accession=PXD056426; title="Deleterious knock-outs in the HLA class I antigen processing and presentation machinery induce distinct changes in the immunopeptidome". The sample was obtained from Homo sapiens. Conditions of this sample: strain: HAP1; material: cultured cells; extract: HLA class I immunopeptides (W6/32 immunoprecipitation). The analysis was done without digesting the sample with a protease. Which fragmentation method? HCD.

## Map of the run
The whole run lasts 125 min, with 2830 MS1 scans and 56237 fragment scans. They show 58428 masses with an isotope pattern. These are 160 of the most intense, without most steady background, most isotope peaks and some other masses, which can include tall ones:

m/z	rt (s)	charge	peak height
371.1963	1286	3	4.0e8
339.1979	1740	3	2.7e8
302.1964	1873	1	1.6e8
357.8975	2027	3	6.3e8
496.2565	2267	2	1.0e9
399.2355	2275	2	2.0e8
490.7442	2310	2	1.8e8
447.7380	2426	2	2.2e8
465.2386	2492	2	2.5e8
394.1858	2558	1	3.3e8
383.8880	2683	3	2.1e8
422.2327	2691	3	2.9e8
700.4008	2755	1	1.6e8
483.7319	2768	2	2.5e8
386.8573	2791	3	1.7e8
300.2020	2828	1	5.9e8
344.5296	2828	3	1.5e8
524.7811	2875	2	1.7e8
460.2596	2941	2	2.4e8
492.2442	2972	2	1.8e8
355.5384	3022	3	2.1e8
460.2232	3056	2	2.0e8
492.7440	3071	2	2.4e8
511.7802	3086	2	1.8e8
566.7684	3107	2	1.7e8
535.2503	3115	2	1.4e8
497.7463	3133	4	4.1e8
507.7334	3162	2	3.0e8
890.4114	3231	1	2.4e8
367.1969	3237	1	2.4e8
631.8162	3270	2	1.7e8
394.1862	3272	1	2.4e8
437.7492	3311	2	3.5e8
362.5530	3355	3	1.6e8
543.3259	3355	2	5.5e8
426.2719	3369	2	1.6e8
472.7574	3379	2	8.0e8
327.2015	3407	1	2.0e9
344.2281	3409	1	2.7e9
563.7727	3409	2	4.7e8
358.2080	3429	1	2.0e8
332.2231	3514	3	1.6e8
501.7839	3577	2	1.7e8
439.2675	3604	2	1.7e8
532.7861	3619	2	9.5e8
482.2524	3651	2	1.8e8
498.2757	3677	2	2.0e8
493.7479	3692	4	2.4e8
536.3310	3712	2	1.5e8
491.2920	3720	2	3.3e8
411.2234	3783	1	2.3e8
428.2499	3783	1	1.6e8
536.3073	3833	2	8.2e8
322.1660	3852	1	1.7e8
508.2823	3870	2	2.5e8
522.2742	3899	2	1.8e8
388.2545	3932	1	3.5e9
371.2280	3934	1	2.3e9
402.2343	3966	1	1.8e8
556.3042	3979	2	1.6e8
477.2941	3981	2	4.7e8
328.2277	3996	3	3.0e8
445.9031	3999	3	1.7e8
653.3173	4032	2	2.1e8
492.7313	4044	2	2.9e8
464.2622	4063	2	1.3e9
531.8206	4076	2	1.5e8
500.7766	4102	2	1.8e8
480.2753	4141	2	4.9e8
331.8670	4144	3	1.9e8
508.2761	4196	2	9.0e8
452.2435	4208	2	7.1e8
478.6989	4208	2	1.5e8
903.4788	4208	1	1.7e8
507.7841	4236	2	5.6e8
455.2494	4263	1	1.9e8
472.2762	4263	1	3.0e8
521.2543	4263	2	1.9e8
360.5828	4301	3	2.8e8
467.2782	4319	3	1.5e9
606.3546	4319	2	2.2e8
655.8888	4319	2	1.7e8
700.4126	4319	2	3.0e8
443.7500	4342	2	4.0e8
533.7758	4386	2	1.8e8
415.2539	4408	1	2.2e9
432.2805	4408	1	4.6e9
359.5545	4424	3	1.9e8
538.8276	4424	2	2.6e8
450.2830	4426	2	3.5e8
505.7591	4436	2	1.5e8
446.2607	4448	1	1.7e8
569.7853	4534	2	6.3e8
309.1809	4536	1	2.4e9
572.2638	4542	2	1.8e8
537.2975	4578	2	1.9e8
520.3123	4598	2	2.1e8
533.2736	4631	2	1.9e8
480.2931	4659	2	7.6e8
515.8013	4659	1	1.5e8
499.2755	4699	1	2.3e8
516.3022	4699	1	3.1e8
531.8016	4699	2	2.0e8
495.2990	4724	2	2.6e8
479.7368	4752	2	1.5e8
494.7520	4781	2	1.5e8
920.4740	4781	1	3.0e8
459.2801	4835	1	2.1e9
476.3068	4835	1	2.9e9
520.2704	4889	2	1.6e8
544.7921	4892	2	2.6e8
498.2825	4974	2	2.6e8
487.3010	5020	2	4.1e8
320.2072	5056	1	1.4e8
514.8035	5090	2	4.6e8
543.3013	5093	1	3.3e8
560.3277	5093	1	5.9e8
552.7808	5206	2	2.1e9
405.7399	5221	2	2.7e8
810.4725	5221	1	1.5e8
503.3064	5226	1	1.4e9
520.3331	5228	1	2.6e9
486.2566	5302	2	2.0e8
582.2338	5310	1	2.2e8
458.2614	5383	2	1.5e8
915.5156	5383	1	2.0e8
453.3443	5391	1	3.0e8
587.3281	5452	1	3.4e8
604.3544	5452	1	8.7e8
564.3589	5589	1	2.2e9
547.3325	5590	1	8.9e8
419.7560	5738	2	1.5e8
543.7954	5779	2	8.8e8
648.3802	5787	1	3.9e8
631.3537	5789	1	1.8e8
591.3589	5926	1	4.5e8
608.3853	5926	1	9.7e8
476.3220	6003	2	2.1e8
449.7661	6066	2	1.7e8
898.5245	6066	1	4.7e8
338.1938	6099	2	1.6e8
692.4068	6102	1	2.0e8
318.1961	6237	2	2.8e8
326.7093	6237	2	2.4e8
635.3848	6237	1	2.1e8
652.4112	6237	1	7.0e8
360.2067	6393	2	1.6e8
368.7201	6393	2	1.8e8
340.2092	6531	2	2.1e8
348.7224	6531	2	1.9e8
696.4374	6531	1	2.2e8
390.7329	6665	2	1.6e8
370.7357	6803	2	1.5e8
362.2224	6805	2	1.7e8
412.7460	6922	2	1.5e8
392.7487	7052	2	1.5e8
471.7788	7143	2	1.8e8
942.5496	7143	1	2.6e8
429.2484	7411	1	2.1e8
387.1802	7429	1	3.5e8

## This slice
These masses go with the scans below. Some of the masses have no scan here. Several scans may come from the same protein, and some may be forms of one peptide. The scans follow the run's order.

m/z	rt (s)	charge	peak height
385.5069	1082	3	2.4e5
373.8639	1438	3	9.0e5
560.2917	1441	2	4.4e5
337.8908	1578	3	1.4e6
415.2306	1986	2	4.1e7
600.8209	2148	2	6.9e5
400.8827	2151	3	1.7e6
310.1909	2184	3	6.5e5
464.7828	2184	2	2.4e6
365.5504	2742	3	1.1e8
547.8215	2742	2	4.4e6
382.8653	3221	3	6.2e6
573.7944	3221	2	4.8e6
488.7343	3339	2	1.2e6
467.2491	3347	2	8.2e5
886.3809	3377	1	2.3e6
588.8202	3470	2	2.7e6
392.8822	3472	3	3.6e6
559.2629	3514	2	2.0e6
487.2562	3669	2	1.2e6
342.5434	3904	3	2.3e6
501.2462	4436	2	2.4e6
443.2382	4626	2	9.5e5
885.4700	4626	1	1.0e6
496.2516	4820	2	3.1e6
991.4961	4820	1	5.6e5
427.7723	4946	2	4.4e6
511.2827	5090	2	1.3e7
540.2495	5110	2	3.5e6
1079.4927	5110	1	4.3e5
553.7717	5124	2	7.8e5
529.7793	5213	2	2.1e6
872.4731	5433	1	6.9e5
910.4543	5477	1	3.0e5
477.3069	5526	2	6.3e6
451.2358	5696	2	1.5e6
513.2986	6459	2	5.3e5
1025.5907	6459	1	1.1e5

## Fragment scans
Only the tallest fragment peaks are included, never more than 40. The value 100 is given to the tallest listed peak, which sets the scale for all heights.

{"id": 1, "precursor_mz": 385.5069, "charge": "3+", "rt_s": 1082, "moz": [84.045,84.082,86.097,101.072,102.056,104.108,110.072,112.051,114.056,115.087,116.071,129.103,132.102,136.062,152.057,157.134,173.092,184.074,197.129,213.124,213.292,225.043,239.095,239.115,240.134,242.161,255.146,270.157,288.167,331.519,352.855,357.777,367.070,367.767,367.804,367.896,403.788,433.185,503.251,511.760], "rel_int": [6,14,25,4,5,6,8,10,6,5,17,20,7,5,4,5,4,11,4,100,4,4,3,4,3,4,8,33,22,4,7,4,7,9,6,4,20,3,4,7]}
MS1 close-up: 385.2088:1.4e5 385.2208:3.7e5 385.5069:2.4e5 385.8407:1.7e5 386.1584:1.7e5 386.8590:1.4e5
Candidate: unassigned

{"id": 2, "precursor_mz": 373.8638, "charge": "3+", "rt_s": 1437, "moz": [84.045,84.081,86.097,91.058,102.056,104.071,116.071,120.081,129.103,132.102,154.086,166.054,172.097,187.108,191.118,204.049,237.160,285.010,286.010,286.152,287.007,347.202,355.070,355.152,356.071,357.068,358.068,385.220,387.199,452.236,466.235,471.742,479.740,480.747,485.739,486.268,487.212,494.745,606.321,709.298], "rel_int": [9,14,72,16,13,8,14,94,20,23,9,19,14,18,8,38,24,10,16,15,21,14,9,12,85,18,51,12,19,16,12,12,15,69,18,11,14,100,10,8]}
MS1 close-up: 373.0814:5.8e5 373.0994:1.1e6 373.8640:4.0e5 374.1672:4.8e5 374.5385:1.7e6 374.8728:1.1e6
Candidate: REVESRSSGL
Posterior probability: 0.99
Protein: ADP-ribosylation factor GTPase-activating protein 2 (ARFGAP2, Q8N6H7)
Identified fragments: 494.745 (b9++), 86.097 (imm. L/I), 132.102 (y1), 485.739 (b9-H2O++), 286.152 (b2), 102.056 (imm. E), 466.235 (b8++), 385.220 (b3), 606.321 (y6), 84.045 (imm. E-H2O)

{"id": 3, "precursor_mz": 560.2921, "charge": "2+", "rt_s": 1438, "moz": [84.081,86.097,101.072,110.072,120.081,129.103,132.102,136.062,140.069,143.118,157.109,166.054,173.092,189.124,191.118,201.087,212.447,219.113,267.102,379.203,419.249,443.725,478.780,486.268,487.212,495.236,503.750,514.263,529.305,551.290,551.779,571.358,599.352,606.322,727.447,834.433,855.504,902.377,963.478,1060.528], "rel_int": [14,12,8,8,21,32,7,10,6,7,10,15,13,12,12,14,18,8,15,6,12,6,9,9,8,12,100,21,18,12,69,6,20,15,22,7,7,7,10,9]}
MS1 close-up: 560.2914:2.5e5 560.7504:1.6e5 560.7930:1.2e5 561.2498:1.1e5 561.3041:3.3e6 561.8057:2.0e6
Candidate: REVESRSSGL
Posterior probability: 0.99
Protein: ADP-ribosylation factor GTPase-activating protein 2 (ARFGAP2, Q8N6H7)
Identified fragments: 551.779 (parent-NH3++), 514.263 (b4), 606.322 (y6), 551.290 (parent-H2O++), 189.124 (y2), 86.097 (imm. L/I), 963.478 (y9), 486.268 (a4), 132.102 (y1), 834.433 (y8), 379.203 (b6++)

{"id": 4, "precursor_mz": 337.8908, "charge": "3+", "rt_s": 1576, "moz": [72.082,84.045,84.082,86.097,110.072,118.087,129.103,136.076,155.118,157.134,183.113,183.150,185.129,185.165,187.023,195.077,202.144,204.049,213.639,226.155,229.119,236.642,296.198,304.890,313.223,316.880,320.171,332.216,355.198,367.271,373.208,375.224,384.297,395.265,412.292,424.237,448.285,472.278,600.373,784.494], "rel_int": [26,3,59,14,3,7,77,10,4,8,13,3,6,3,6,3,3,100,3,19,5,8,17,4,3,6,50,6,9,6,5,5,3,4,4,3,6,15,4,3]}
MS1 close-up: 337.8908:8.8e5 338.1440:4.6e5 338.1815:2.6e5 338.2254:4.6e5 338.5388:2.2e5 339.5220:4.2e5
Candidate: KALVKPKEV
Posterior probability: 0.99
Protein: Large ribosomal subunit protein eL29 (RPL29, P47914)
Identified fragments: 84.082 (imm. K-NH3), 72.082 (imm. V), 296.198 (b3-NH3), 472.278 (y4), 86.097 (imm. L/I), 183.113 (b2-NH3), 355.198 (int PKE), 236.642 (y4++), 118.087 (y1), 332.216 (parent-NH3+++), 375.224 (y3), 229.119 (y2-H2O), 600.373 (y5), 395.265 (b4-NH3), 412.292 (b4), 84.045 (imm. E-H2O), 313.223 (b3), 384.297 (a4)

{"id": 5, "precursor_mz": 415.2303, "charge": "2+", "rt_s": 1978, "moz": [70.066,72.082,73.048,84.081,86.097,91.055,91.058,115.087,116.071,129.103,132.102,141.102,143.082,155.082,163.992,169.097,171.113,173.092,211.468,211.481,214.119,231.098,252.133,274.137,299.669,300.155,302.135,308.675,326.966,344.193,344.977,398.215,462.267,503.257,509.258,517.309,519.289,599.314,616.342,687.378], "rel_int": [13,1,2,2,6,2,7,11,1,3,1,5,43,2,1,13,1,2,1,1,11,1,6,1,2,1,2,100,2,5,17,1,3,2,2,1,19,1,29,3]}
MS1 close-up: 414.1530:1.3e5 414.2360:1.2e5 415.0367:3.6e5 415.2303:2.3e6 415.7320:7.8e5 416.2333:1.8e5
Candidate: AAAPGSRSL
Posterior probability: 0.99
Protein: Forkhead box protein O3B (FOXO3B, A0A2Z4LIS9) (or a close relative)
Identified fragments: 308.675 (y6++), 143.082 (b2), 616.342 (y6), 519.289 (y5), 70.066 (imm. P), 169.097 (int AP), 115.087 (a2), 214.119 (b3), 86.097 (imm. L/I), 344.193 (y7++), 141.102 (int AP-CO), 462.267 (y4), 687.378 (y7), 299.669 (y6-H2O++), 155.082 (int PG), 398.215 (int PGSR), 599.314 (y6-NH3), 132.102 (y1)

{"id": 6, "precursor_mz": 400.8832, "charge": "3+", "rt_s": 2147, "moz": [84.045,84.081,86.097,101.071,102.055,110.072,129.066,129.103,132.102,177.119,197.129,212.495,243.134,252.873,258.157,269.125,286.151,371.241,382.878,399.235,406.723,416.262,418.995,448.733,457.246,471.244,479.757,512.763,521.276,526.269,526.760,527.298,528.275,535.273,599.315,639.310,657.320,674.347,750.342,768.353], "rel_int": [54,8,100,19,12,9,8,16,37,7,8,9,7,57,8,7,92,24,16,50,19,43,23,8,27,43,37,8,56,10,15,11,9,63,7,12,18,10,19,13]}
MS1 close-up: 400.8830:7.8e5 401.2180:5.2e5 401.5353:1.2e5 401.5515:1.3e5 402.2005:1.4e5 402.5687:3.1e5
Candidate: RELQEREQL
Posterior probability: 0.99
Protein: CDK5 regulatory subunit-associated protein 2 (CDK5RAP2, Q96SN8)
Identified fragments: 86.097 (imm. L/I), 286.151 (b2), 535.273 (b8++), 84.045 (imm. E-H2O), 399.235 (b3), 471.244 (b7++), 132.102 (y1), 371.241 (a3), 101.071 (imm. Q), 406.723 (b6++), 657.320 (y5-NH3), 526.760 (b8-NH3++), 639.310 (b5-NH3), 102.055 (imm. E), 527.298 (b4), 674.347 (y5), 526.269 (b8-H2O++), 528.275 (y4-NH3), 258.157 (a2), 269.125 (b2-NH3), 243.134 (y2-NH3)

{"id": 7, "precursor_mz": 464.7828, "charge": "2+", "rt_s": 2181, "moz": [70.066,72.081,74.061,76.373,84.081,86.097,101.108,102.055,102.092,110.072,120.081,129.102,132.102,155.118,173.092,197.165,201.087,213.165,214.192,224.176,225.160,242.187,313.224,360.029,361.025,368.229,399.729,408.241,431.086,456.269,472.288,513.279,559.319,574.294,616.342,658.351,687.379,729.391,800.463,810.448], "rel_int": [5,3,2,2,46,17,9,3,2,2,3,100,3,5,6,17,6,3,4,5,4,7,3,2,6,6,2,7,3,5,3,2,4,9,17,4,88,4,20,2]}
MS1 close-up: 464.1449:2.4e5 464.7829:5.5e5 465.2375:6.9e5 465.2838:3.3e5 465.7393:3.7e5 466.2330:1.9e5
Candidate: KIAGSSPRL
Posterior probability: 0.99
Protein: Condensin-2 complex subunit D3 (NCAPD3, P42695)
Identified fragments: 687.379 (y7), 84.081 (imm. K-NH3), 800.463 (y8), 616.342 (y6), 86.097 (imm. L/I), 101.108 (a1), 242.187 (b2), 368.229 (y3-NH3), 224.176 (b2-H2O), 456.269 (parent-NH3++), 70.066 (imm. P), 225.160 (b2-NH3), 559.319 (y5), 214.192 (a2), 313.224 (b3), 132.102 (y1), 472.288 (y4)

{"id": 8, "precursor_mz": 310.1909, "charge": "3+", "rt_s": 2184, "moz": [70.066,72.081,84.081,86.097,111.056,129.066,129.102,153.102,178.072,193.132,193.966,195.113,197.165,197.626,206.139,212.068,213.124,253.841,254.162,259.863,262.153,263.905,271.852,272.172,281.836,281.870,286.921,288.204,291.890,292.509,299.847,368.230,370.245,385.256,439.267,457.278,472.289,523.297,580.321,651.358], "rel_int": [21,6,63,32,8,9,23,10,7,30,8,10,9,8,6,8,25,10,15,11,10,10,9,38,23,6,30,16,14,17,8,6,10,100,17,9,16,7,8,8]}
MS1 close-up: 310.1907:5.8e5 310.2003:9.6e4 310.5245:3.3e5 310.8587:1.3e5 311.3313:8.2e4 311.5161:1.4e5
Candidate: KIAGSSPRL
Posterior probability: 0.98
Protein: Condensin-2 complex subunit D3 (NCAPD3, P42695)
Identified fragments: 385.256 (y3), 84.081 (imm. K-NH3), 86.097 (imm. L/I), 193.132 (y3++), 70.066 (imm. P), 439.267 (b5-H2O), 472.289 (y4), 288.204 (y2), 370.245 (b4), 457.278 (b5), 368.230 (y3-NH3)

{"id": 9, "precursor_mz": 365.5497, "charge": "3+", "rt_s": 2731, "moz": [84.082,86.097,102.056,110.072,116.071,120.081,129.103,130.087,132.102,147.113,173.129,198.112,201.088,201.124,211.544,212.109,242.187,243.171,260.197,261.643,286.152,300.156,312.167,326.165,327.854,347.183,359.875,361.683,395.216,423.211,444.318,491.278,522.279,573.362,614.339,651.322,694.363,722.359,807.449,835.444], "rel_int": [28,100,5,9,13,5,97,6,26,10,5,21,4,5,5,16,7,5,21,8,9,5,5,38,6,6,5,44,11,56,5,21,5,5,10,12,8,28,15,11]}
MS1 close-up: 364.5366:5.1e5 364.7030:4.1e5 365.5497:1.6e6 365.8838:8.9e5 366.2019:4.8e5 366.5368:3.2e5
Candidate: REHVEAIKI
Posterior probability: 0.99
Protein: Outer kinetochore KNL1 complex subunit ZWINT (ZWINT, O95229)
Identified fragments: 86.097 (imm. L/I), 423.211 (b3), 361.683 (b6++), 326.165 (b5++), 722.359 (b6), 84.082 (imm. K-NH3), 132.102 (y1), 260.197 (y2), 212.109 (b3++), 807.449 (a7), 651.322 (b5), 835.444 (b7), 395.216 (a3), 110.072 (imm. H), 286.152 (b2), 261.643 (b4++), 694.363 (a6), 242.187 (y2-H2O), 359.875 (parent-NH3+++), 300.156 (int VEA), 573.362 (y5), 102.056 (imm. E), 522.279 (b4), 243.171 (y2-NH3), 444.318 (y4), 201.088 (int EA)

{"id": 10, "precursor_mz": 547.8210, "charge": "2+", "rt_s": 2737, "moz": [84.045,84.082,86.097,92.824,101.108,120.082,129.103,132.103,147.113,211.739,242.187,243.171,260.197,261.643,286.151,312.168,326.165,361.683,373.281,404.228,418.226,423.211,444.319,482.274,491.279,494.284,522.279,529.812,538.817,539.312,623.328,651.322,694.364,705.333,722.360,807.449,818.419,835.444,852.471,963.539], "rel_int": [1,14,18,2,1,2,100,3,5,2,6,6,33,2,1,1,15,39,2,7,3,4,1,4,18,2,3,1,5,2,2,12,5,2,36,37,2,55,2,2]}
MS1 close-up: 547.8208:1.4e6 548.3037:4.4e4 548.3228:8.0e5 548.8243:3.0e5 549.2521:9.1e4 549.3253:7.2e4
Same neutral mass as scan 9, at another charge and at about the same time. Shared peaks include scan 9's b5, b5++, b6, b6++, b7, y1, y2 and y4.
Candidate: REHVEAIKI
Posterior probability: 0.99
Protein: Outer kinetochore KNL1 complex subunit ZWINT (ZWINT, O95229)
Identified fragments: 835.444 (b7), 361.683 (b6++), 807.449 (a7), 722.360 (b6), 260.197 (y2), 86.097 (imm. L/I), 326.165 (b5++), 84.082 (imm. K-NH3), 651.322 (b5), 243.171 (y2-NH3), 242.187 (y2-H2O), 694.364 (a6), 538.817 (parent-H2O++), 482.274 (b8++), 423.211 (b3), 522.279 (b4), 418.226 (b7++), 132.103 (y1), 963.539 (b8), 494.284 (a4), 261.643 (b4++), 705.333 (b6-NH3), 539.312 (parent-NH3++), 818.419 (b7-NH3), 623.328 (a5), 373.281 (y3), 101.108 (imm. K), 444.319 (y4), 286.151 (b2), 84.045 (imm. E-H2O)

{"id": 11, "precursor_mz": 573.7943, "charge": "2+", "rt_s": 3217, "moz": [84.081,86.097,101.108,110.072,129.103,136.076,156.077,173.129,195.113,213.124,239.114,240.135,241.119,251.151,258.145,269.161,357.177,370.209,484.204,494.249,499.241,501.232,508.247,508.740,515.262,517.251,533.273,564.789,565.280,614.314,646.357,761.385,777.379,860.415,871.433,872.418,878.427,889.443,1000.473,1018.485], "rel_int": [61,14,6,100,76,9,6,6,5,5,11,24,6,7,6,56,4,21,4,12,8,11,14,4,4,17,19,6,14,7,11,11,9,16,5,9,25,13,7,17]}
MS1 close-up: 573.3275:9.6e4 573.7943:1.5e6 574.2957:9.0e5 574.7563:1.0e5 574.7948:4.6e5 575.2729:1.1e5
Candidate: KEQDIYTHL
Posterior probability: 0.99
Protein: CDK5 regulatory subunit-associated protein 2 (CDK5RAP2, Q96SN8)
Identified fragments: 110.072 (imm. H), 84.081 (imm. K-NH3), 269.161 (y2), 878.427 (b7), 240.135 (b2-H2O), 370.209 (y3), 533.273 (y4), 1018.485 (y8), 860.415 (b7-H2O), 86.097 (imm. L/I), 508.247 (b8++), 565.280 (parent-NH3++), 889.443 (y7), 501.232 (b4), 239.114 (int TH), 761.385 (y6), 646.357 (y5), 872.418 (y7-NH3), 136.076 (imm. Y), 777.379 (b6), 499.241 (b8-H2O++), 614.314 (b5), 251.151 (y2-H2O), 1000.473 (y8-H2O), 258.145 (b2), 564.789 (parent-H2O++), 101.108 (a1), 241.119 (b2-NH3), 871.433 (y7-H2O), 484.204 (b4-NH3), 515.262 (y4-H2O), 357.177 (int QDI)

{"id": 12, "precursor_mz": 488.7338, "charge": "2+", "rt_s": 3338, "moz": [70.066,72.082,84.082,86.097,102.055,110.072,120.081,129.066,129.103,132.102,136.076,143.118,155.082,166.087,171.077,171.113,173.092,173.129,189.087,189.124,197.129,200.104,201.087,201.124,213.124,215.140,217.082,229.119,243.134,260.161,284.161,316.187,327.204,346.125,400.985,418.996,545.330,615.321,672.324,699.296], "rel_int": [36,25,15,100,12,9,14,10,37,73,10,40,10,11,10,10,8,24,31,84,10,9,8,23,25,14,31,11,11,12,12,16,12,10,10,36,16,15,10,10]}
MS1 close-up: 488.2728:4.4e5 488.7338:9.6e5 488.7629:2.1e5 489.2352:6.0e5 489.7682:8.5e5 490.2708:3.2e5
Candidate: SEEATAGAAGL
Posterior probability: 0.99
Protein: Podocalyxin-like protein 2 (PODXL2, Q9NZ53)
Identified fragments: 86.097 (imm. L/I), 189.124 (y2), 132.102 (y1), 189.087 (a2), 217.082 (b2), 260.161 (y3), 102.055 (imm. E), 699.296 (b8-H2O), 155.082 (int AT-H2O), 346.125 (b3), 129.066 (int AG), 171.113 (y2-H2O), 200.104 (int AGA), 173.092 (int AT), 201.087 (int EA)

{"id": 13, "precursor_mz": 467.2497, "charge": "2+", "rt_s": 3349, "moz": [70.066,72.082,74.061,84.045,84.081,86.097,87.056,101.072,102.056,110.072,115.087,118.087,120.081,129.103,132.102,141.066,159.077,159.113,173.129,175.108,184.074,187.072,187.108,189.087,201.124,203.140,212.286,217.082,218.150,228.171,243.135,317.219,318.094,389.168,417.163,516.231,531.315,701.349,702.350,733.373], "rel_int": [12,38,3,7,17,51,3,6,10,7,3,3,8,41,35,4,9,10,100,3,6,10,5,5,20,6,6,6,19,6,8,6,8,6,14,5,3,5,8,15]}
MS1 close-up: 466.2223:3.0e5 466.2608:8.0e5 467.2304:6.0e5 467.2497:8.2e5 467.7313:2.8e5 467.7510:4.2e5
Candidate: SLSDDVVKA
Posterior probability: 0.98
Protein: Hydroxysteroid dehydrogenase-like protein 2 (HSDL2, Q6YN16)
Identified fragments: 173.129 (a2), 86.097 (imm. L/I), 72.082 (imm. V), 201.124 (b2), 218.150 (y2), 84.081 (imm. K-NH3), 733.373 (y7), 417.163 (int SDDV), 318.094 (int SDD), 317.219 (y3), 228.171 (int VK), 531.315 (y5)

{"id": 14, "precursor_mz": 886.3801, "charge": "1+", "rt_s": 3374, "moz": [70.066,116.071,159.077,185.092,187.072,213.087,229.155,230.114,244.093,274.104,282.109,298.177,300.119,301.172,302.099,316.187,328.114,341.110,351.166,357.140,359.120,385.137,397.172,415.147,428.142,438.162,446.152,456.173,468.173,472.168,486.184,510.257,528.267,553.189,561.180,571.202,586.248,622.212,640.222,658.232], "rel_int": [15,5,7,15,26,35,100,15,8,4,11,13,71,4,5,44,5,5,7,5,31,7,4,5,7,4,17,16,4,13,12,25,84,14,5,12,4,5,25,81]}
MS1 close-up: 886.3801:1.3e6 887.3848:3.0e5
Candidate: GEGDPDSPL
Posterior probability: 0.99
Protein: Pleckstrin homology domain-containing family H member 1 (PLEKHH1, Q9ULM0)
Identified fragments: 229.155 (y2), 528.267 (y5), 658.232 (b7), 300.119 (int PDS), 316.187 (y3), 213.087 (int DP), 359.120 (b4), 187.072 (b2), 510.257 (y5-H2O), 640.222 (b7-H2O), 456.173 (b5), 185.092 (int SP), 70.066 (imm. P), 553.189 (b6-H2O), 298.177 (y3-H2O), 571.202 (b6), 282.109 (int PDS-H2O), 244.093 (b3), 385.137 (int GDPD), 159.077 (a2), 328.114 (int DPD), 302.099 (int EGD), 341.110 (b4-H2O), 415.147 (int DPDS), 438.162 (b5-H2O), 397.172 (int PDSP)

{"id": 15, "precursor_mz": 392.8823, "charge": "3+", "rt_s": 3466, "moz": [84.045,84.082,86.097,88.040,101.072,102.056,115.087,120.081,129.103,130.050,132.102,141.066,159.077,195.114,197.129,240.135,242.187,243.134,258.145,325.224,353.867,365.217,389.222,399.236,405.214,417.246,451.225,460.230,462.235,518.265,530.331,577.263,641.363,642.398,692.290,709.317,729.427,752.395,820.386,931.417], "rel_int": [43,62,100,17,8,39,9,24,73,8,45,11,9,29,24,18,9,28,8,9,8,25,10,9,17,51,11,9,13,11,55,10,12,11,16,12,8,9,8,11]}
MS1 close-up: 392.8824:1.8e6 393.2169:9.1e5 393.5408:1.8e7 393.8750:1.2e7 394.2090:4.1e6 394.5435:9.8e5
Candidate: KLM(+15.99)EEIREL
Posterior probability: 0.99
Protein: Zinc finger protein 644 (ZNF644, Q9H582)
Identified fragments: 86.097 (imm. L/I), 84.082 (imm. K-NH3), 530.331 (y4), 417.246 (y3), 132.102 (y1), 84.045 (imm. E-H2O), 102.056 (imm. E), 195.114 (b3++), 243.134 (y2-H2O), 641.363 (y5-H2O), 518.265 (b4), 389.222 (b3), 242.187 (b2), 325.224 (b3-CH4SO), 399.236 (y3-H2O)
Probably co-isolated: KEFGDDKVQL (3+, m/z 393.54): 258.145 (b2), 405.214 (b3), 462.235 (b4), 577.263 (b5), 692.290 (b6), 820.386 (b7)

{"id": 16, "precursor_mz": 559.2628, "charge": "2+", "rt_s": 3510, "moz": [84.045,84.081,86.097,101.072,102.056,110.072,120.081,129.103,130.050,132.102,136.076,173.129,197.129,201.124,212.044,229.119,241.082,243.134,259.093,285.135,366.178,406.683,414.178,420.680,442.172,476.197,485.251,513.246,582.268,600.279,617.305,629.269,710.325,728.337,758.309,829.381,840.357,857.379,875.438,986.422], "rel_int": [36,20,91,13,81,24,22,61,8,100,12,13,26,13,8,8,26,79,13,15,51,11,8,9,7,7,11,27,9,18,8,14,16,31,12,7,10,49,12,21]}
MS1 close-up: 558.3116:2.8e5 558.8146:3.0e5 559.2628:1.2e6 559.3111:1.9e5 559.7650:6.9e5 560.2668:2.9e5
Candidate: VEHFSQEEL
Posterior probability: 0.99
Protein: CDK5 regulatory subunit-associated protein 2 (CDK5RAP2, Q96SN8)
Identified fragments: 132.102 (y1), 86.097 (imm. L/I), 102.056 (imm. E), 243.134 (y2-H2O), 366.178 (b3), 857.379 (b7), 84.045 (imm. E-H2O), 728.337 (b6), 513.246 (b4), 241.082 (int EE-H2O), 110.072 (imm. H), 120.081 (imm. F), 986.422 (b8), 600.279 (b5), 710.325 (b6-H2O), 285.135 (int HF), 259.093 (int EE), 101.072 (imm. Q), 201.124 (a2), 485.251 (a4), 840.357 (b7-NH3), 582.268 (b5-H2O), 420.680 (b7-NH3++), 414.178 (int EHF), 229.119 (b2), 829.381 (a7)

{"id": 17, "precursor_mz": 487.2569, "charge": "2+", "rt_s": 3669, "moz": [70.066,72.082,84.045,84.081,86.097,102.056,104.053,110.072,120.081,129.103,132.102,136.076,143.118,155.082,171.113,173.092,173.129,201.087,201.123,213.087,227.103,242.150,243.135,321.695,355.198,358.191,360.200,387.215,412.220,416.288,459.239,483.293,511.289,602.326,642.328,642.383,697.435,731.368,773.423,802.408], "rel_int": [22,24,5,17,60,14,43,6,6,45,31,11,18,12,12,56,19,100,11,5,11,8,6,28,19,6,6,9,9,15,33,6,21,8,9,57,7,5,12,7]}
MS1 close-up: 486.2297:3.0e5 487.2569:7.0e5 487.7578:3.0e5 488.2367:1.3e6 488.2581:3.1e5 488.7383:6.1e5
Candidate: AEMPEKGVL
Posterior probability: 0.95
Protein: Forkhead box protein O3B (FOXO3B, A0A2Z4LIS9) (or a close relative)
Identified fragments: 201.087 (b2), 86.097 (imm. L/I), 642.383 (y6), 173.092 (a2), 104.053 (imm. M), 132.102 (y1), 321.695 (y6++), 72.082 (imm. V), 70.066 (imm. P), 511.289 (int PEKGV), 355.198 (int PEK), 84.081 (imm. K-NH3), 416.288 (y4), 102.056 (imm. E), 773.423 (y7), 227.103 (int PE), 412.220 (int PEKG), 387.215 (y7++), 84.045 (imm. E-H2O)

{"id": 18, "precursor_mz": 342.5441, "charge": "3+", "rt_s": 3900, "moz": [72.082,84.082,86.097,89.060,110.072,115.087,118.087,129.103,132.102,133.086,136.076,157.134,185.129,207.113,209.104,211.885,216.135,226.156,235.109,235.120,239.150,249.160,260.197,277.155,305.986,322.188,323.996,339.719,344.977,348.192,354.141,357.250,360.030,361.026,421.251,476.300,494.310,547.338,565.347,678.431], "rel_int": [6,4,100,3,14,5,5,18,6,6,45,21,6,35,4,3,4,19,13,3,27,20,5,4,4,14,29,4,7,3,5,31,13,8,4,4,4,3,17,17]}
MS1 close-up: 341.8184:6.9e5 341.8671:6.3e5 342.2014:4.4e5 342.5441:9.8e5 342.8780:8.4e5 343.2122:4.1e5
Candidate: LAYIAHPKL
Posterior probability: 0.99
Protein: Large ribosomal subunit protein eL29 (RPL29, P47914)
Identified fragments: 86.097 (imm. L/I), 136.076 (imm. Y), 207.113 (int AY-CO), 357.250 (y3), 157.134 (a2), 249.160 (int YI-CO), 226.156 (int PK), 678.431 (y6), 565.347 (y5), 322.188 (int IAH), 110.072 (imm. H), 235.109 (int AY), 185.129 (b2), 132.102 (y1), 260.197 (y2), 339.719 (y6++), 209.104 (int AH), 84.082 (imm. K-NH3), 476.300 (y4-H2O), 494.310 (y4), 277.155 (int YI), 421.251 (y7++), 235.120 (int HP), 348.192 (b3)

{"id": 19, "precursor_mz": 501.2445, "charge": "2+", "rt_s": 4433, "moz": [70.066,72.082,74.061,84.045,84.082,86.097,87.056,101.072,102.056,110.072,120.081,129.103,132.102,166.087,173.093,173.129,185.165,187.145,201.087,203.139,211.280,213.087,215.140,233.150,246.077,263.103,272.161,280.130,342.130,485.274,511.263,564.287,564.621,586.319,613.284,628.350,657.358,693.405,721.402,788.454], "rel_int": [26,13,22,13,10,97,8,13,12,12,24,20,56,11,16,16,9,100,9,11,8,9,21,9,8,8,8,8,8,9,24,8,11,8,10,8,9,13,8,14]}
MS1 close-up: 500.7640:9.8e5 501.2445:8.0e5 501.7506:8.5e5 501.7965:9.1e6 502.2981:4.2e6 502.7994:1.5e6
Candidate: QELPDEGTL
Posterior probability: 0.65
Protein: Lipopolysaccharide-responsive and beige-like anchor protein (LRBA, P50851), if the peptide is right
Identified fragments: 86.097 (imm. L/I), 132.102 (y1), 70.066 (imm. P), 74.061 (imm. T), 215.140 (y2-H2O), 84.045 (imm. E-H2O), 101.072 (a1), 102.056 (imm. E), 613.284 (y6-H2O), 233.150 (y2), 342.130 (int PDE), 272.161 (y3-H2O)

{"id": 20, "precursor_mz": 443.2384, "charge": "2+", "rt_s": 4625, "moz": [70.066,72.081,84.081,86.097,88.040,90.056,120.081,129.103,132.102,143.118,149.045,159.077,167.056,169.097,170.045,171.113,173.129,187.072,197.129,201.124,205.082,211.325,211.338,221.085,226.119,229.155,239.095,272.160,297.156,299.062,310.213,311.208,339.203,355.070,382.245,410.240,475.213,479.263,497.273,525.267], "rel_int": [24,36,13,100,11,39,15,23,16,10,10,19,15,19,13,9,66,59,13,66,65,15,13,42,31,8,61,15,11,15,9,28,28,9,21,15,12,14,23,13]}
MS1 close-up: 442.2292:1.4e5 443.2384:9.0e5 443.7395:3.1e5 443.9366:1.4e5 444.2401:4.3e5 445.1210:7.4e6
Candidate: SLAPAGIADA
Posterior probability: 0.98
Protein: Centromere protein N (CENPN, Q96H22)
Identified fragments: 86.097 (imm. L/I), 173.129 (a2), 201.124 (b2), 205.082 (y2), 187.072 (y2-H2O), 90.056 (y1), 226.119 (int PAG), 339.203 (int PAGI), 70.066 (imm. P), 497.273 (b6), 169.097 (int AP), 410.240 (int PAGIA), 272.160 (b3), 479.263 (b6-H2O), 525.267 (int PAGIAD), 88.040 (imm. D), 297.156 (int APAG), 143.118 (int GI-CO), 171.113 (int GI)

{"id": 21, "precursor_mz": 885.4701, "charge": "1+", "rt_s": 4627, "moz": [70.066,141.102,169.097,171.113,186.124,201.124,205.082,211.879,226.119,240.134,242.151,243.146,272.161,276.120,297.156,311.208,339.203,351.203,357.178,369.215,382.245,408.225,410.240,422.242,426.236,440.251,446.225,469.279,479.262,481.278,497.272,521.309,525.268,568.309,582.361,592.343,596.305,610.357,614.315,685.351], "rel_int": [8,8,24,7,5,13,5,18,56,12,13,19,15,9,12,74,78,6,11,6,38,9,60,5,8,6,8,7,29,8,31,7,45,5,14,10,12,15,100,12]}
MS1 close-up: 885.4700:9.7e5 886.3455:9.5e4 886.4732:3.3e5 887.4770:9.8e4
The same neutral mass as scan 20, at another charge and at about the same time. Recurring here: that scan's b2, b3, b6 and y2.
Candidate: SLAPAGIADA
Posterior probability: 0.99
Protein: Centromere protein N (CENPN, Q96H22)
Identified fragments: 614.315 (y7), 339.203 (int PAGI), 410.240 (int PAGIA), 226.119 (int PAG), 525.268 (int PAGIAD), 497.272 (b6), 479.262 (b6-H2O), 610.357 (b7), 272.161 (b3), 582.361 (a7), 242.151 (int AGI), 201.124 (b2), 596.305 (y7-H2O), 297.156 (int APAG), 685.351 (y8), 240.134 (int APA), 357.178 (int GIAD), 592.343 (b7-H2O), 276.120 (y3), 70.066 (imm. P), 446.225 (y5), 469.279 (a6), 369.215 (b4), 440.251 (b5), 422.242 (b5-H2O), 205.082 (y2)

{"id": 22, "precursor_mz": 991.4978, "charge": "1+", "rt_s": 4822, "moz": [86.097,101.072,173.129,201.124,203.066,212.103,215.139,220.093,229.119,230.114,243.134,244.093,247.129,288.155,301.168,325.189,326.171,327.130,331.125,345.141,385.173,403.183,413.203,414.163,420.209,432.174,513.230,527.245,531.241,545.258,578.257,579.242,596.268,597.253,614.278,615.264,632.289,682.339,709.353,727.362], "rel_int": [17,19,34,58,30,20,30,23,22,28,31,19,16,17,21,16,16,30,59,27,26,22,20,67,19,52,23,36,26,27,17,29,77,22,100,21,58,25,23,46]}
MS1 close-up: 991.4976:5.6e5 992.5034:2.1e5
Candidate: SLSDQTLEV
Posterior probability: 0.99
Protein: Centrosomal protein of 41 kDa (CEP41, Q9BYV8)
Identified fragments: 614.278 (b6-H2O), 331.125 (int SDQ), 632.289 (b6), 201.124 (b2), 432.174 (int SDQT), 727.362 (b7-H2O), 173.129 (a2), 327.130 (int DQT-H2O), 345.141 (int DQT), 531.241 (b5), 385.173 (b4-H2O), 513.230 (b5-H2O), 403.183 (b4), 229.119 (y2-H2O), 615.264 (b6-NH3), 101.072 (imm. Q), 288.155 (b3), 86.097 (imm. L/I), 247.129 (y2)

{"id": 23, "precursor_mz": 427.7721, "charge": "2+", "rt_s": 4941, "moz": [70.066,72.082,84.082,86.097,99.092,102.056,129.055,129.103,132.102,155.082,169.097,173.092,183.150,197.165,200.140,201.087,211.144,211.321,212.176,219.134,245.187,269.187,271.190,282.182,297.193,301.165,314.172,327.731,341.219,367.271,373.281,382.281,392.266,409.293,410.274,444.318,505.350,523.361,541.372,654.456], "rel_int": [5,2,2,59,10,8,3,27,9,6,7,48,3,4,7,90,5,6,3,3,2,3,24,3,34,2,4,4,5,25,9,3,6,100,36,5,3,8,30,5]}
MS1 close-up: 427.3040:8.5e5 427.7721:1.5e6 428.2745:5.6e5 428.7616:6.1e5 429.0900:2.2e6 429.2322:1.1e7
Candidate: AELPAKIL
Posterior probability: 0.99
Protein: Outer kinetochore KNL1 complex subunit ZWINT (ZWINT, O95229)
Identified fragments: 201.087 (b2), 86.097 (imm. L/I), 173.092 (a2), 410.274 (int LPAK), 297.193 (int PAK), 541.372 (y5), 271.190 (y5++), 132.102 (y1), 373.281 (y3), 102.056 (imm. E), 200.140 (int AK), 169.097 (int PA), 444.318 (y4), 70.066 (imm. P), 211.144 (int LP), 654.456 (y6), 327.731 (y6++), 314.172 (b3), 183.150 (int LP-CO), 282.182 (int LPA), 84.082 (imm. K-NH3), 245.187 (y2)

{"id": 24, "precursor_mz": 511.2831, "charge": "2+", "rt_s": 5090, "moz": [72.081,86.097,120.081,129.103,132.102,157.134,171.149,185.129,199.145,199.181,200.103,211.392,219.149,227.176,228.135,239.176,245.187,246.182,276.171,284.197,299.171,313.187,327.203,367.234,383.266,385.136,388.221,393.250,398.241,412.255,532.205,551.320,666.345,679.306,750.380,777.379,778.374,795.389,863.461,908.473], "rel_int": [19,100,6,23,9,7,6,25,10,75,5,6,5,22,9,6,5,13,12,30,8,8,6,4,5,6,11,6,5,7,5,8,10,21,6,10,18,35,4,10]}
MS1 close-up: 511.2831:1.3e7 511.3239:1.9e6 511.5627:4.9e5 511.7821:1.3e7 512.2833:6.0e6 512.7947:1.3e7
Candidate: LLEDGTFKV
Posterior probability: 0.99
Protein: NmrA-like family domain-containing protein 1 (NMRAL1, Q9HBL8)
Identified fragments: 86.097 (imm. L/I), 199.181 (a2), 795.389 (y7), 227.176 (b2), 72.081 (imm. V), 246.182 (y2), 276.171 (int FK), 908.473 (y8), 777.379 (y7-H2O), 666.345 (y6), 551.320 (y5), 120.081 (imm. F), 393.250 (y3)

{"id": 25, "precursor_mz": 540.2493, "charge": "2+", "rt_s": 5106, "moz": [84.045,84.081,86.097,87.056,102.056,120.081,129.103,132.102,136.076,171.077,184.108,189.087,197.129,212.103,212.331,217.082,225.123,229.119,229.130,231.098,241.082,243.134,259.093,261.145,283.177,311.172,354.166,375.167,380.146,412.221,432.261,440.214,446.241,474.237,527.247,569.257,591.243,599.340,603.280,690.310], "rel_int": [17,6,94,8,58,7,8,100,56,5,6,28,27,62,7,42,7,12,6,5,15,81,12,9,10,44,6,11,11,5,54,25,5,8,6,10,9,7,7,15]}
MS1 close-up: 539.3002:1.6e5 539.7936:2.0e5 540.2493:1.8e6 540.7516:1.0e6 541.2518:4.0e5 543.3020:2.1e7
Candidate: SEYPNVEEL
Posterior probability: 0.99
Protein: Rho guanine nucleotide exchange factor 12 (ARHGEF12, Q9NZN5)
Identified fragments: 132.102 (y1), 86.097 (imm. L/I), 243.134 (y2-H2O), 212.103 (int PN), 102.056 (imm. E), 136.076 (imm. Y), 311.172 (int PNV), 217.082 (b2), 189.087 (a2), 440.214 (int PNVE), 84.045 (imm. E-H2O), 690.310 (b6), 241.082 (int EE-H2O), 259.093 (int EE), 229.119 (int VE), 380.146 (b3), 375.167 (int YPN), 569.257 (int PNVEE), 591.243 (b5), 261.145 (y2), 474.237 (int YPNV), 87.056 (imm. N), 184.108 (int PN-CO), 231.098 (int EE-CO)

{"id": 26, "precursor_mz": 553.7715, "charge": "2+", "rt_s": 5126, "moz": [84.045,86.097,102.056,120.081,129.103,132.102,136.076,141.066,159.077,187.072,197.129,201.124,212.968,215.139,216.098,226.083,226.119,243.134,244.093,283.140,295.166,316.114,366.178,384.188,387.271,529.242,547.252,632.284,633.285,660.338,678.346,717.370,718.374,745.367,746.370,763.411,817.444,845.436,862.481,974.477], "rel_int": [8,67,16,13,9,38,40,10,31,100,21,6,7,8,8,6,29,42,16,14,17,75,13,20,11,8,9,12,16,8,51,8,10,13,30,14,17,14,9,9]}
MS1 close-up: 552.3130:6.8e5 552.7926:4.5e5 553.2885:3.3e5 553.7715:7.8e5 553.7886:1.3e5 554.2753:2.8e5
Candidate: GEEIPQGTYL
Posterior probability: 0.98
Protein: G patch domain-containing protein 3 (GPATCH3, Q96I76)
Identified fragments: 187.072 (b2), 316.114 (b3), 86.097 (imm. L/I), 678.346 (y6), 243.134 (int EI), 136.076 (imm. Y), 132.102 (y1), 159.077 (a2), 226.119 (int PQ), 384.188 (int PQGT), 295.166 (y2), 102.056 (imm. E), 283.140 (int PQG), 547.252 (int PQGTY), 660.338 (y6-H2O), 215.139 (int EI-CO), 84.045 (imm. E-H2O)
Probably co-isolated: NEVFNDVRL (2+, m/z 553.29): 244.093 (b2), 387.271 (y3), 763.411 (y6), 862.481 (y7), 974.477 (b8)

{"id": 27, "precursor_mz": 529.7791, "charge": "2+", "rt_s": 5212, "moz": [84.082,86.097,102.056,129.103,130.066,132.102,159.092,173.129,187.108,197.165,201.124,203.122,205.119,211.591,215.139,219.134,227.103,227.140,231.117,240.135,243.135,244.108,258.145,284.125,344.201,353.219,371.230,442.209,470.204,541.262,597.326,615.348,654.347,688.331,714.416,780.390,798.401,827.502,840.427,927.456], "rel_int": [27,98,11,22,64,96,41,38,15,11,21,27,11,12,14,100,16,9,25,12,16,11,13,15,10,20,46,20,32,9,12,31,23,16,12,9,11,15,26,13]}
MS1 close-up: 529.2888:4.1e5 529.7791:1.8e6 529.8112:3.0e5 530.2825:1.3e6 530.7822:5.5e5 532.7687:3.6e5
Candidate: KELPEGWSL
Posterior probability: 0.99
Protein: Solute carrier family 52, riboflavin transporter, member 2 (SLC52A2, Q9HAB3)
Identified fragments: 219.134 (y2), 86.097 (imm. L/I), 132.102 (y1), 371.230 (b3), 159.092 (imm. W), 470.204 (int PEGW), 84.082 (imm. K-NH3), 840.427 (b7), 654.347 (b6), 201.124 (y2-H2O), 353.219 (b3-H2O), 227.103 (int PE), 688.331 (y6), 243.135 (int EL), 284.125 (int PEG), 215.139 (int EL-CO), 258.145 (b2), 927.456 (b8), 597.326 (b5), 240.135 (b2-H2O), 102.056 (imm. E), 244.108 (int GW)

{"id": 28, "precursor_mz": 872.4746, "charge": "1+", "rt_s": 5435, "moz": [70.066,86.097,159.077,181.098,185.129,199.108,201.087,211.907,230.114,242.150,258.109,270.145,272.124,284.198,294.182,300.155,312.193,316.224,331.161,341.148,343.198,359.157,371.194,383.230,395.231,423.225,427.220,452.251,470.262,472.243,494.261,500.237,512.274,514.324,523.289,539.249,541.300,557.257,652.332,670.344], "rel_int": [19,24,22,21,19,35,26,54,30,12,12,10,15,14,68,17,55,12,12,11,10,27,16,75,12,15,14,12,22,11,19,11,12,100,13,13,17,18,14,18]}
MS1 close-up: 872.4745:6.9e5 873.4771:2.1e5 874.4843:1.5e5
Candidate: SAAEPTLAL
Posterior probability: 0.99
Protein: Insulin receptor substrate 4 (IRS4, O14654)
Identified fragments: 514.324 (y5), 383.230 (int PTLA), 294.182 (int PTL-H2O), 312.193 (int PTL), 230.114 (b3), 359.157 (b4), 86.097 (imm. L/I), 159.077 (b2), 70.066 (imm. P), 185.129 (y2-H2O), 557.257 (b6), 670.344 (b7), 272.124 (int AAE), 652.332 (b7-H2O), 539.249 (b6-H2O), 331.161 (a4), 316.224 (y3), 341.148 (b4-H2O)

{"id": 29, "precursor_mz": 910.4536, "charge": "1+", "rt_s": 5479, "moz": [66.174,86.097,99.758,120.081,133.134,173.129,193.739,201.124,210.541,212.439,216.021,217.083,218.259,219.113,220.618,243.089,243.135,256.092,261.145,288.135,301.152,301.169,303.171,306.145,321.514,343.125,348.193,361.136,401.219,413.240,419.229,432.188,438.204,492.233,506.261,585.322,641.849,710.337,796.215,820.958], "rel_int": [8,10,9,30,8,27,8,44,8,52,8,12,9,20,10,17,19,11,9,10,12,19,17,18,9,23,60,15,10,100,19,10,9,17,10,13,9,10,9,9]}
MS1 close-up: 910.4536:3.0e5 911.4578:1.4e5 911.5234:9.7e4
Candidate: SIFASGSEL
Posterior probability: 0.99
Protein: CDK5 regulatory subunit-associated protein 2 (CDK5RAP2, Q96SN8)
Identified fragments: 348.193 (b3), 201.124 (b2), 120.081 (imm. F), 173.129 (a2), 243.135 (y2-H2O), 419.229 (b4), 306.145 (int FAS), 492.233 (y5), 361.136 (int SGSE), 506.261 (b5), 86.097 (imm. L/I), 710.337 (y7), 401.219 (b4-H2O), 288.135 (int FAS-H2O), 261.145 (y2)

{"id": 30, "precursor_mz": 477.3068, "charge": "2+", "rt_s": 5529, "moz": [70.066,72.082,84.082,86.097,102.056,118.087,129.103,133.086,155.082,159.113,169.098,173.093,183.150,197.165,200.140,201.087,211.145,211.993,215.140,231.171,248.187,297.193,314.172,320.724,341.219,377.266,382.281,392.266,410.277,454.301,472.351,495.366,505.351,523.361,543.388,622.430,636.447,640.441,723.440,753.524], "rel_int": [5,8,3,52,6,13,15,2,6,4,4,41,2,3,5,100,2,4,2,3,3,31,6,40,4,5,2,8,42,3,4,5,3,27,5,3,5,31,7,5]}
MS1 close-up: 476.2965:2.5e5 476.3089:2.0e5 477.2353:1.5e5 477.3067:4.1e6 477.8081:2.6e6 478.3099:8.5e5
Against scan 23, the neutral mass is about 99.07 Da heavier. Recurring here: that scan's b2 and b3. Moved by the same mass, divided by the ion's charge: that scan's y1 to 231.171 (y2 here), y3 to 472.351 (y4 here), y4 to 543.388 (y5 here), y5 to 640.441 (y6 here), y5++ to 320.724 (y6++ here).
Candidate: AELPAKILV
Posterior probability: 0.99
Protein: Outer kinetochore KNL1 complex subunit ZWINT (ZWINT, O95229)
Identified fragments: 201.087 (b2), 86.097 (imm. L/I), 410.277 (int LPAK), 173.093 (a2), 320.724 (y6++), 297.193 (int PAK), 640.441 (y6), 523.361 (int PAKIL), 118.087 (y1), 72.082 (imm. V), 723.440 (b7), 314.172 (b3), 102.056 (imm. E), 543.388 (y5), 200.140 (int AK), 753.524 (y7), 377.266 (y7++), 70.066 (imm. P), 169.098 (int PA), 472.351 (y4), 84.082 (imm. K-NH3), 231.171 (y2), 183.150 (int LP-CO), 211.145 (int LP)

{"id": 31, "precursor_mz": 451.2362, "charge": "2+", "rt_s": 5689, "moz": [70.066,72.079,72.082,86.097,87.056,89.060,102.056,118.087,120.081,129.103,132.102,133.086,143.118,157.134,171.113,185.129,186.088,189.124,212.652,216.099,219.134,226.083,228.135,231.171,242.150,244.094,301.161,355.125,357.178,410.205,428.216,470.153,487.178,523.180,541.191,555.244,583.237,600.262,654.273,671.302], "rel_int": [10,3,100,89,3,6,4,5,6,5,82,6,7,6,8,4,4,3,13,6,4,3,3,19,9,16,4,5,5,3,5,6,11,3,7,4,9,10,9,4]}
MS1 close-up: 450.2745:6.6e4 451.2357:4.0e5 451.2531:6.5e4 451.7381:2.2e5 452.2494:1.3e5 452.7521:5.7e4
Candidate: DQENLAVI
Posterior probability: 0.45
Other possibilities: NEDGALAVL (0.40)
More than one peptide fits the precursor and some of the fragments.
Identified fragments (top candidate): 72.082 (imm. V), 86.097 (imm. L/I), 132.102 (y1), 231.171 (y2), 244.094 (b2), 487.178 (b4), 600.262 (b5), 654.273 (b6-NH3), 583.237 (b5-NH3), 171.113 (int AV), 143.118 (int AV-CO), 216.099 (a2), 157.134 (int LA-CO), 470.153 (b4-NH3), 357.178 (int ENL), 428.216 (int ENLA), 355.125 (b3-H2O), 671.302 (b6), 185.129 (int LA), 102.056 (imm. E), 228.135 (int NL), 226.083 (b2-H2O), 87.056 (imm. N)

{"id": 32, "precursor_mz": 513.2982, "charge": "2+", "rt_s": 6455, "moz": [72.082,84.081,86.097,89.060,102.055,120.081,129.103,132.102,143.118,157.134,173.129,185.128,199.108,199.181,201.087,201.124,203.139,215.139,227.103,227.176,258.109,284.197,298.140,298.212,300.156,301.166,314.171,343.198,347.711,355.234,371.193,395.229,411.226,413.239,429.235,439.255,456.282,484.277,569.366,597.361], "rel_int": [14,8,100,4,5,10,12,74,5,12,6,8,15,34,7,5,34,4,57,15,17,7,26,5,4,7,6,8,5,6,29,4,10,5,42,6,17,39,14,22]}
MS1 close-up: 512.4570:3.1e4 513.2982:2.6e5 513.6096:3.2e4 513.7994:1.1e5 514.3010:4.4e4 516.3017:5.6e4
Candidate: IIAEGIPEAL
Posterior probability: 0.85
Identified fragments: 86.097 (imm. L/I), 132.102 (y1), 227.103 (int PE), 429.235 (y4), 484.277 (b5), 203.139 (y2), 199.181 (a2), 371.193 (int IAEG), 298.140 (int PEA), 597.361 (b6), 456.282 (a5), 258.109 (int AEG), 199.108 (int PE-CO), 227.176 (b2), 569.366 (a6), 411.226 (y4-H2O), 185.128 (y2-H2O), 201.087 (int AE), 314.171 (y3-H2O), 102.055 (imm. E), 298.212 (b3), 300.156 (int EGI)

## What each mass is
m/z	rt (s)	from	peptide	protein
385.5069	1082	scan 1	unassigned	-
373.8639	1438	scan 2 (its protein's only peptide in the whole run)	REVESRSSGL	ARFGAP2 (rests on one peptide)
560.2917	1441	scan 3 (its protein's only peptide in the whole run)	REVESRSSGL	ARFGAP2 (rests on one peptide)
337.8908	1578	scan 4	KALVKPKEV	RPL29
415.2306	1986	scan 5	AAAPGSRSL	FOXO3B (or a close relative)
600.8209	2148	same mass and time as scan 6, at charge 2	RELQEREQL	CDK5RAP2
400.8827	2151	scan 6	RELQEREQL	CDK5RAP2
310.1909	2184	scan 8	KIAGSSPRL	NCAPD3
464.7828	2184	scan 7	KIAGSSPRL	NCAPD3
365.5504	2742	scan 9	REHVEAIKI	ZWINT
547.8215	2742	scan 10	REHVEAIKI	ZWINT
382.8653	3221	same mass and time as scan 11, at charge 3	KEQDIYTHL	CDK5RAP2
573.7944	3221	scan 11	KEQDIYTHL	CDK5RAP2
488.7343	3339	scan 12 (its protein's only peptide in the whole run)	SEEATAGAAGL	PODXL2 (rests on one peptide)
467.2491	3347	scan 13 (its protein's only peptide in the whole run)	SLSDDVVKA	HSDL2 (rests on one peptide)
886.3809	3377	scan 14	GEGDPDSPL	PLEKHH1
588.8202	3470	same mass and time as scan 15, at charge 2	KLM(+15.99)EEIREL	ZNF644
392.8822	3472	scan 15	KLM(+15.99)EEIREL	ZNF644
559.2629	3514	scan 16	VEHFSQEEL	CDK5RAP2
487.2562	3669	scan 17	AEMPEKGVL	FOXO3B (or a close relative)
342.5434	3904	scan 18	LAYIAHPKL	RPL29
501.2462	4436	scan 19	QELPDEGTL (uncertain)	LRBA, if the peptide is right
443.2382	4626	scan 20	SLAPAGIADA	CENPN
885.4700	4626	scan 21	SLAPAGIADA	CENPN
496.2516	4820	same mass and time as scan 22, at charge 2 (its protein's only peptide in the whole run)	SLSDQTLEV	CEP41 (rests on one peptide)
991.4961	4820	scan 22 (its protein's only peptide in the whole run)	SLSDQTLEV	CEP41 (rests on one peptide)
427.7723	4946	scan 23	AELPAKIL	ZWINT
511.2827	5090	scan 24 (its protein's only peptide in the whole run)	LLEDGTFKV	NMRAL1 (rests on one peptide)
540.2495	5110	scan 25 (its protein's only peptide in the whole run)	SEYPNVEEL	ARHGEF12 (rests on one peptide)
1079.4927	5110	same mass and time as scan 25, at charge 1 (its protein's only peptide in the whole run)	SEYPNVEEL	ARHGEF12 (rests on one peptide)
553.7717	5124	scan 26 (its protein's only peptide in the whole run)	GEEIPQGTYL	GPATCH3 (rests on one peptide)
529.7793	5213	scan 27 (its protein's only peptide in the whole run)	KELPEGWSL	SLC52A2 (rests on one peptide)
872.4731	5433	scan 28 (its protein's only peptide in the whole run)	SAAEPTLAL	IRS4 (rests on one peptide)
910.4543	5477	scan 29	SIFASGSEL	CDK5RAP2
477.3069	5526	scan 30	AELPAKILV	ZWINT
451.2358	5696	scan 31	DQENLAVI (only a guess)	-
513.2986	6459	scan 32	IIAEGIPEAL	-
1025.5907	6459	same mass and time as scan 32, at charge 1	IIAEGIPEAL	-

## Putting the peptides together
- Scans 4 and 18: 2 peptides of Large ribosomal subunit protein eL29 (RPL29, P47914). These scans cover residues 73-81 and 96-104 of its 159 residues.
- Scans 5 and 17: 2 peptides of Forkhead box protein O3B (FOXO3B, A0A2Z4LIS9). These scans cover residues 6-14 and 47-55 of its 290 residues. Each could also come from a close relative.
- Scans 6, 11, 16 and 29: 4 peptides of CDK5 regulatory subunit-associated protein 2 (CDK5RAP2, Q96SN8). These scans cover residues 115-123, 559-567, 645-653 and 1436-1444 of its 1893 residues.
- Scans 9, 10, 23 and 30: 3 peptides of Outer kinetochore KNL1 complex subunit ZWINT (ZWINT, O95229). These scans cover residues 32-40 and 104-112 of its 277 residues.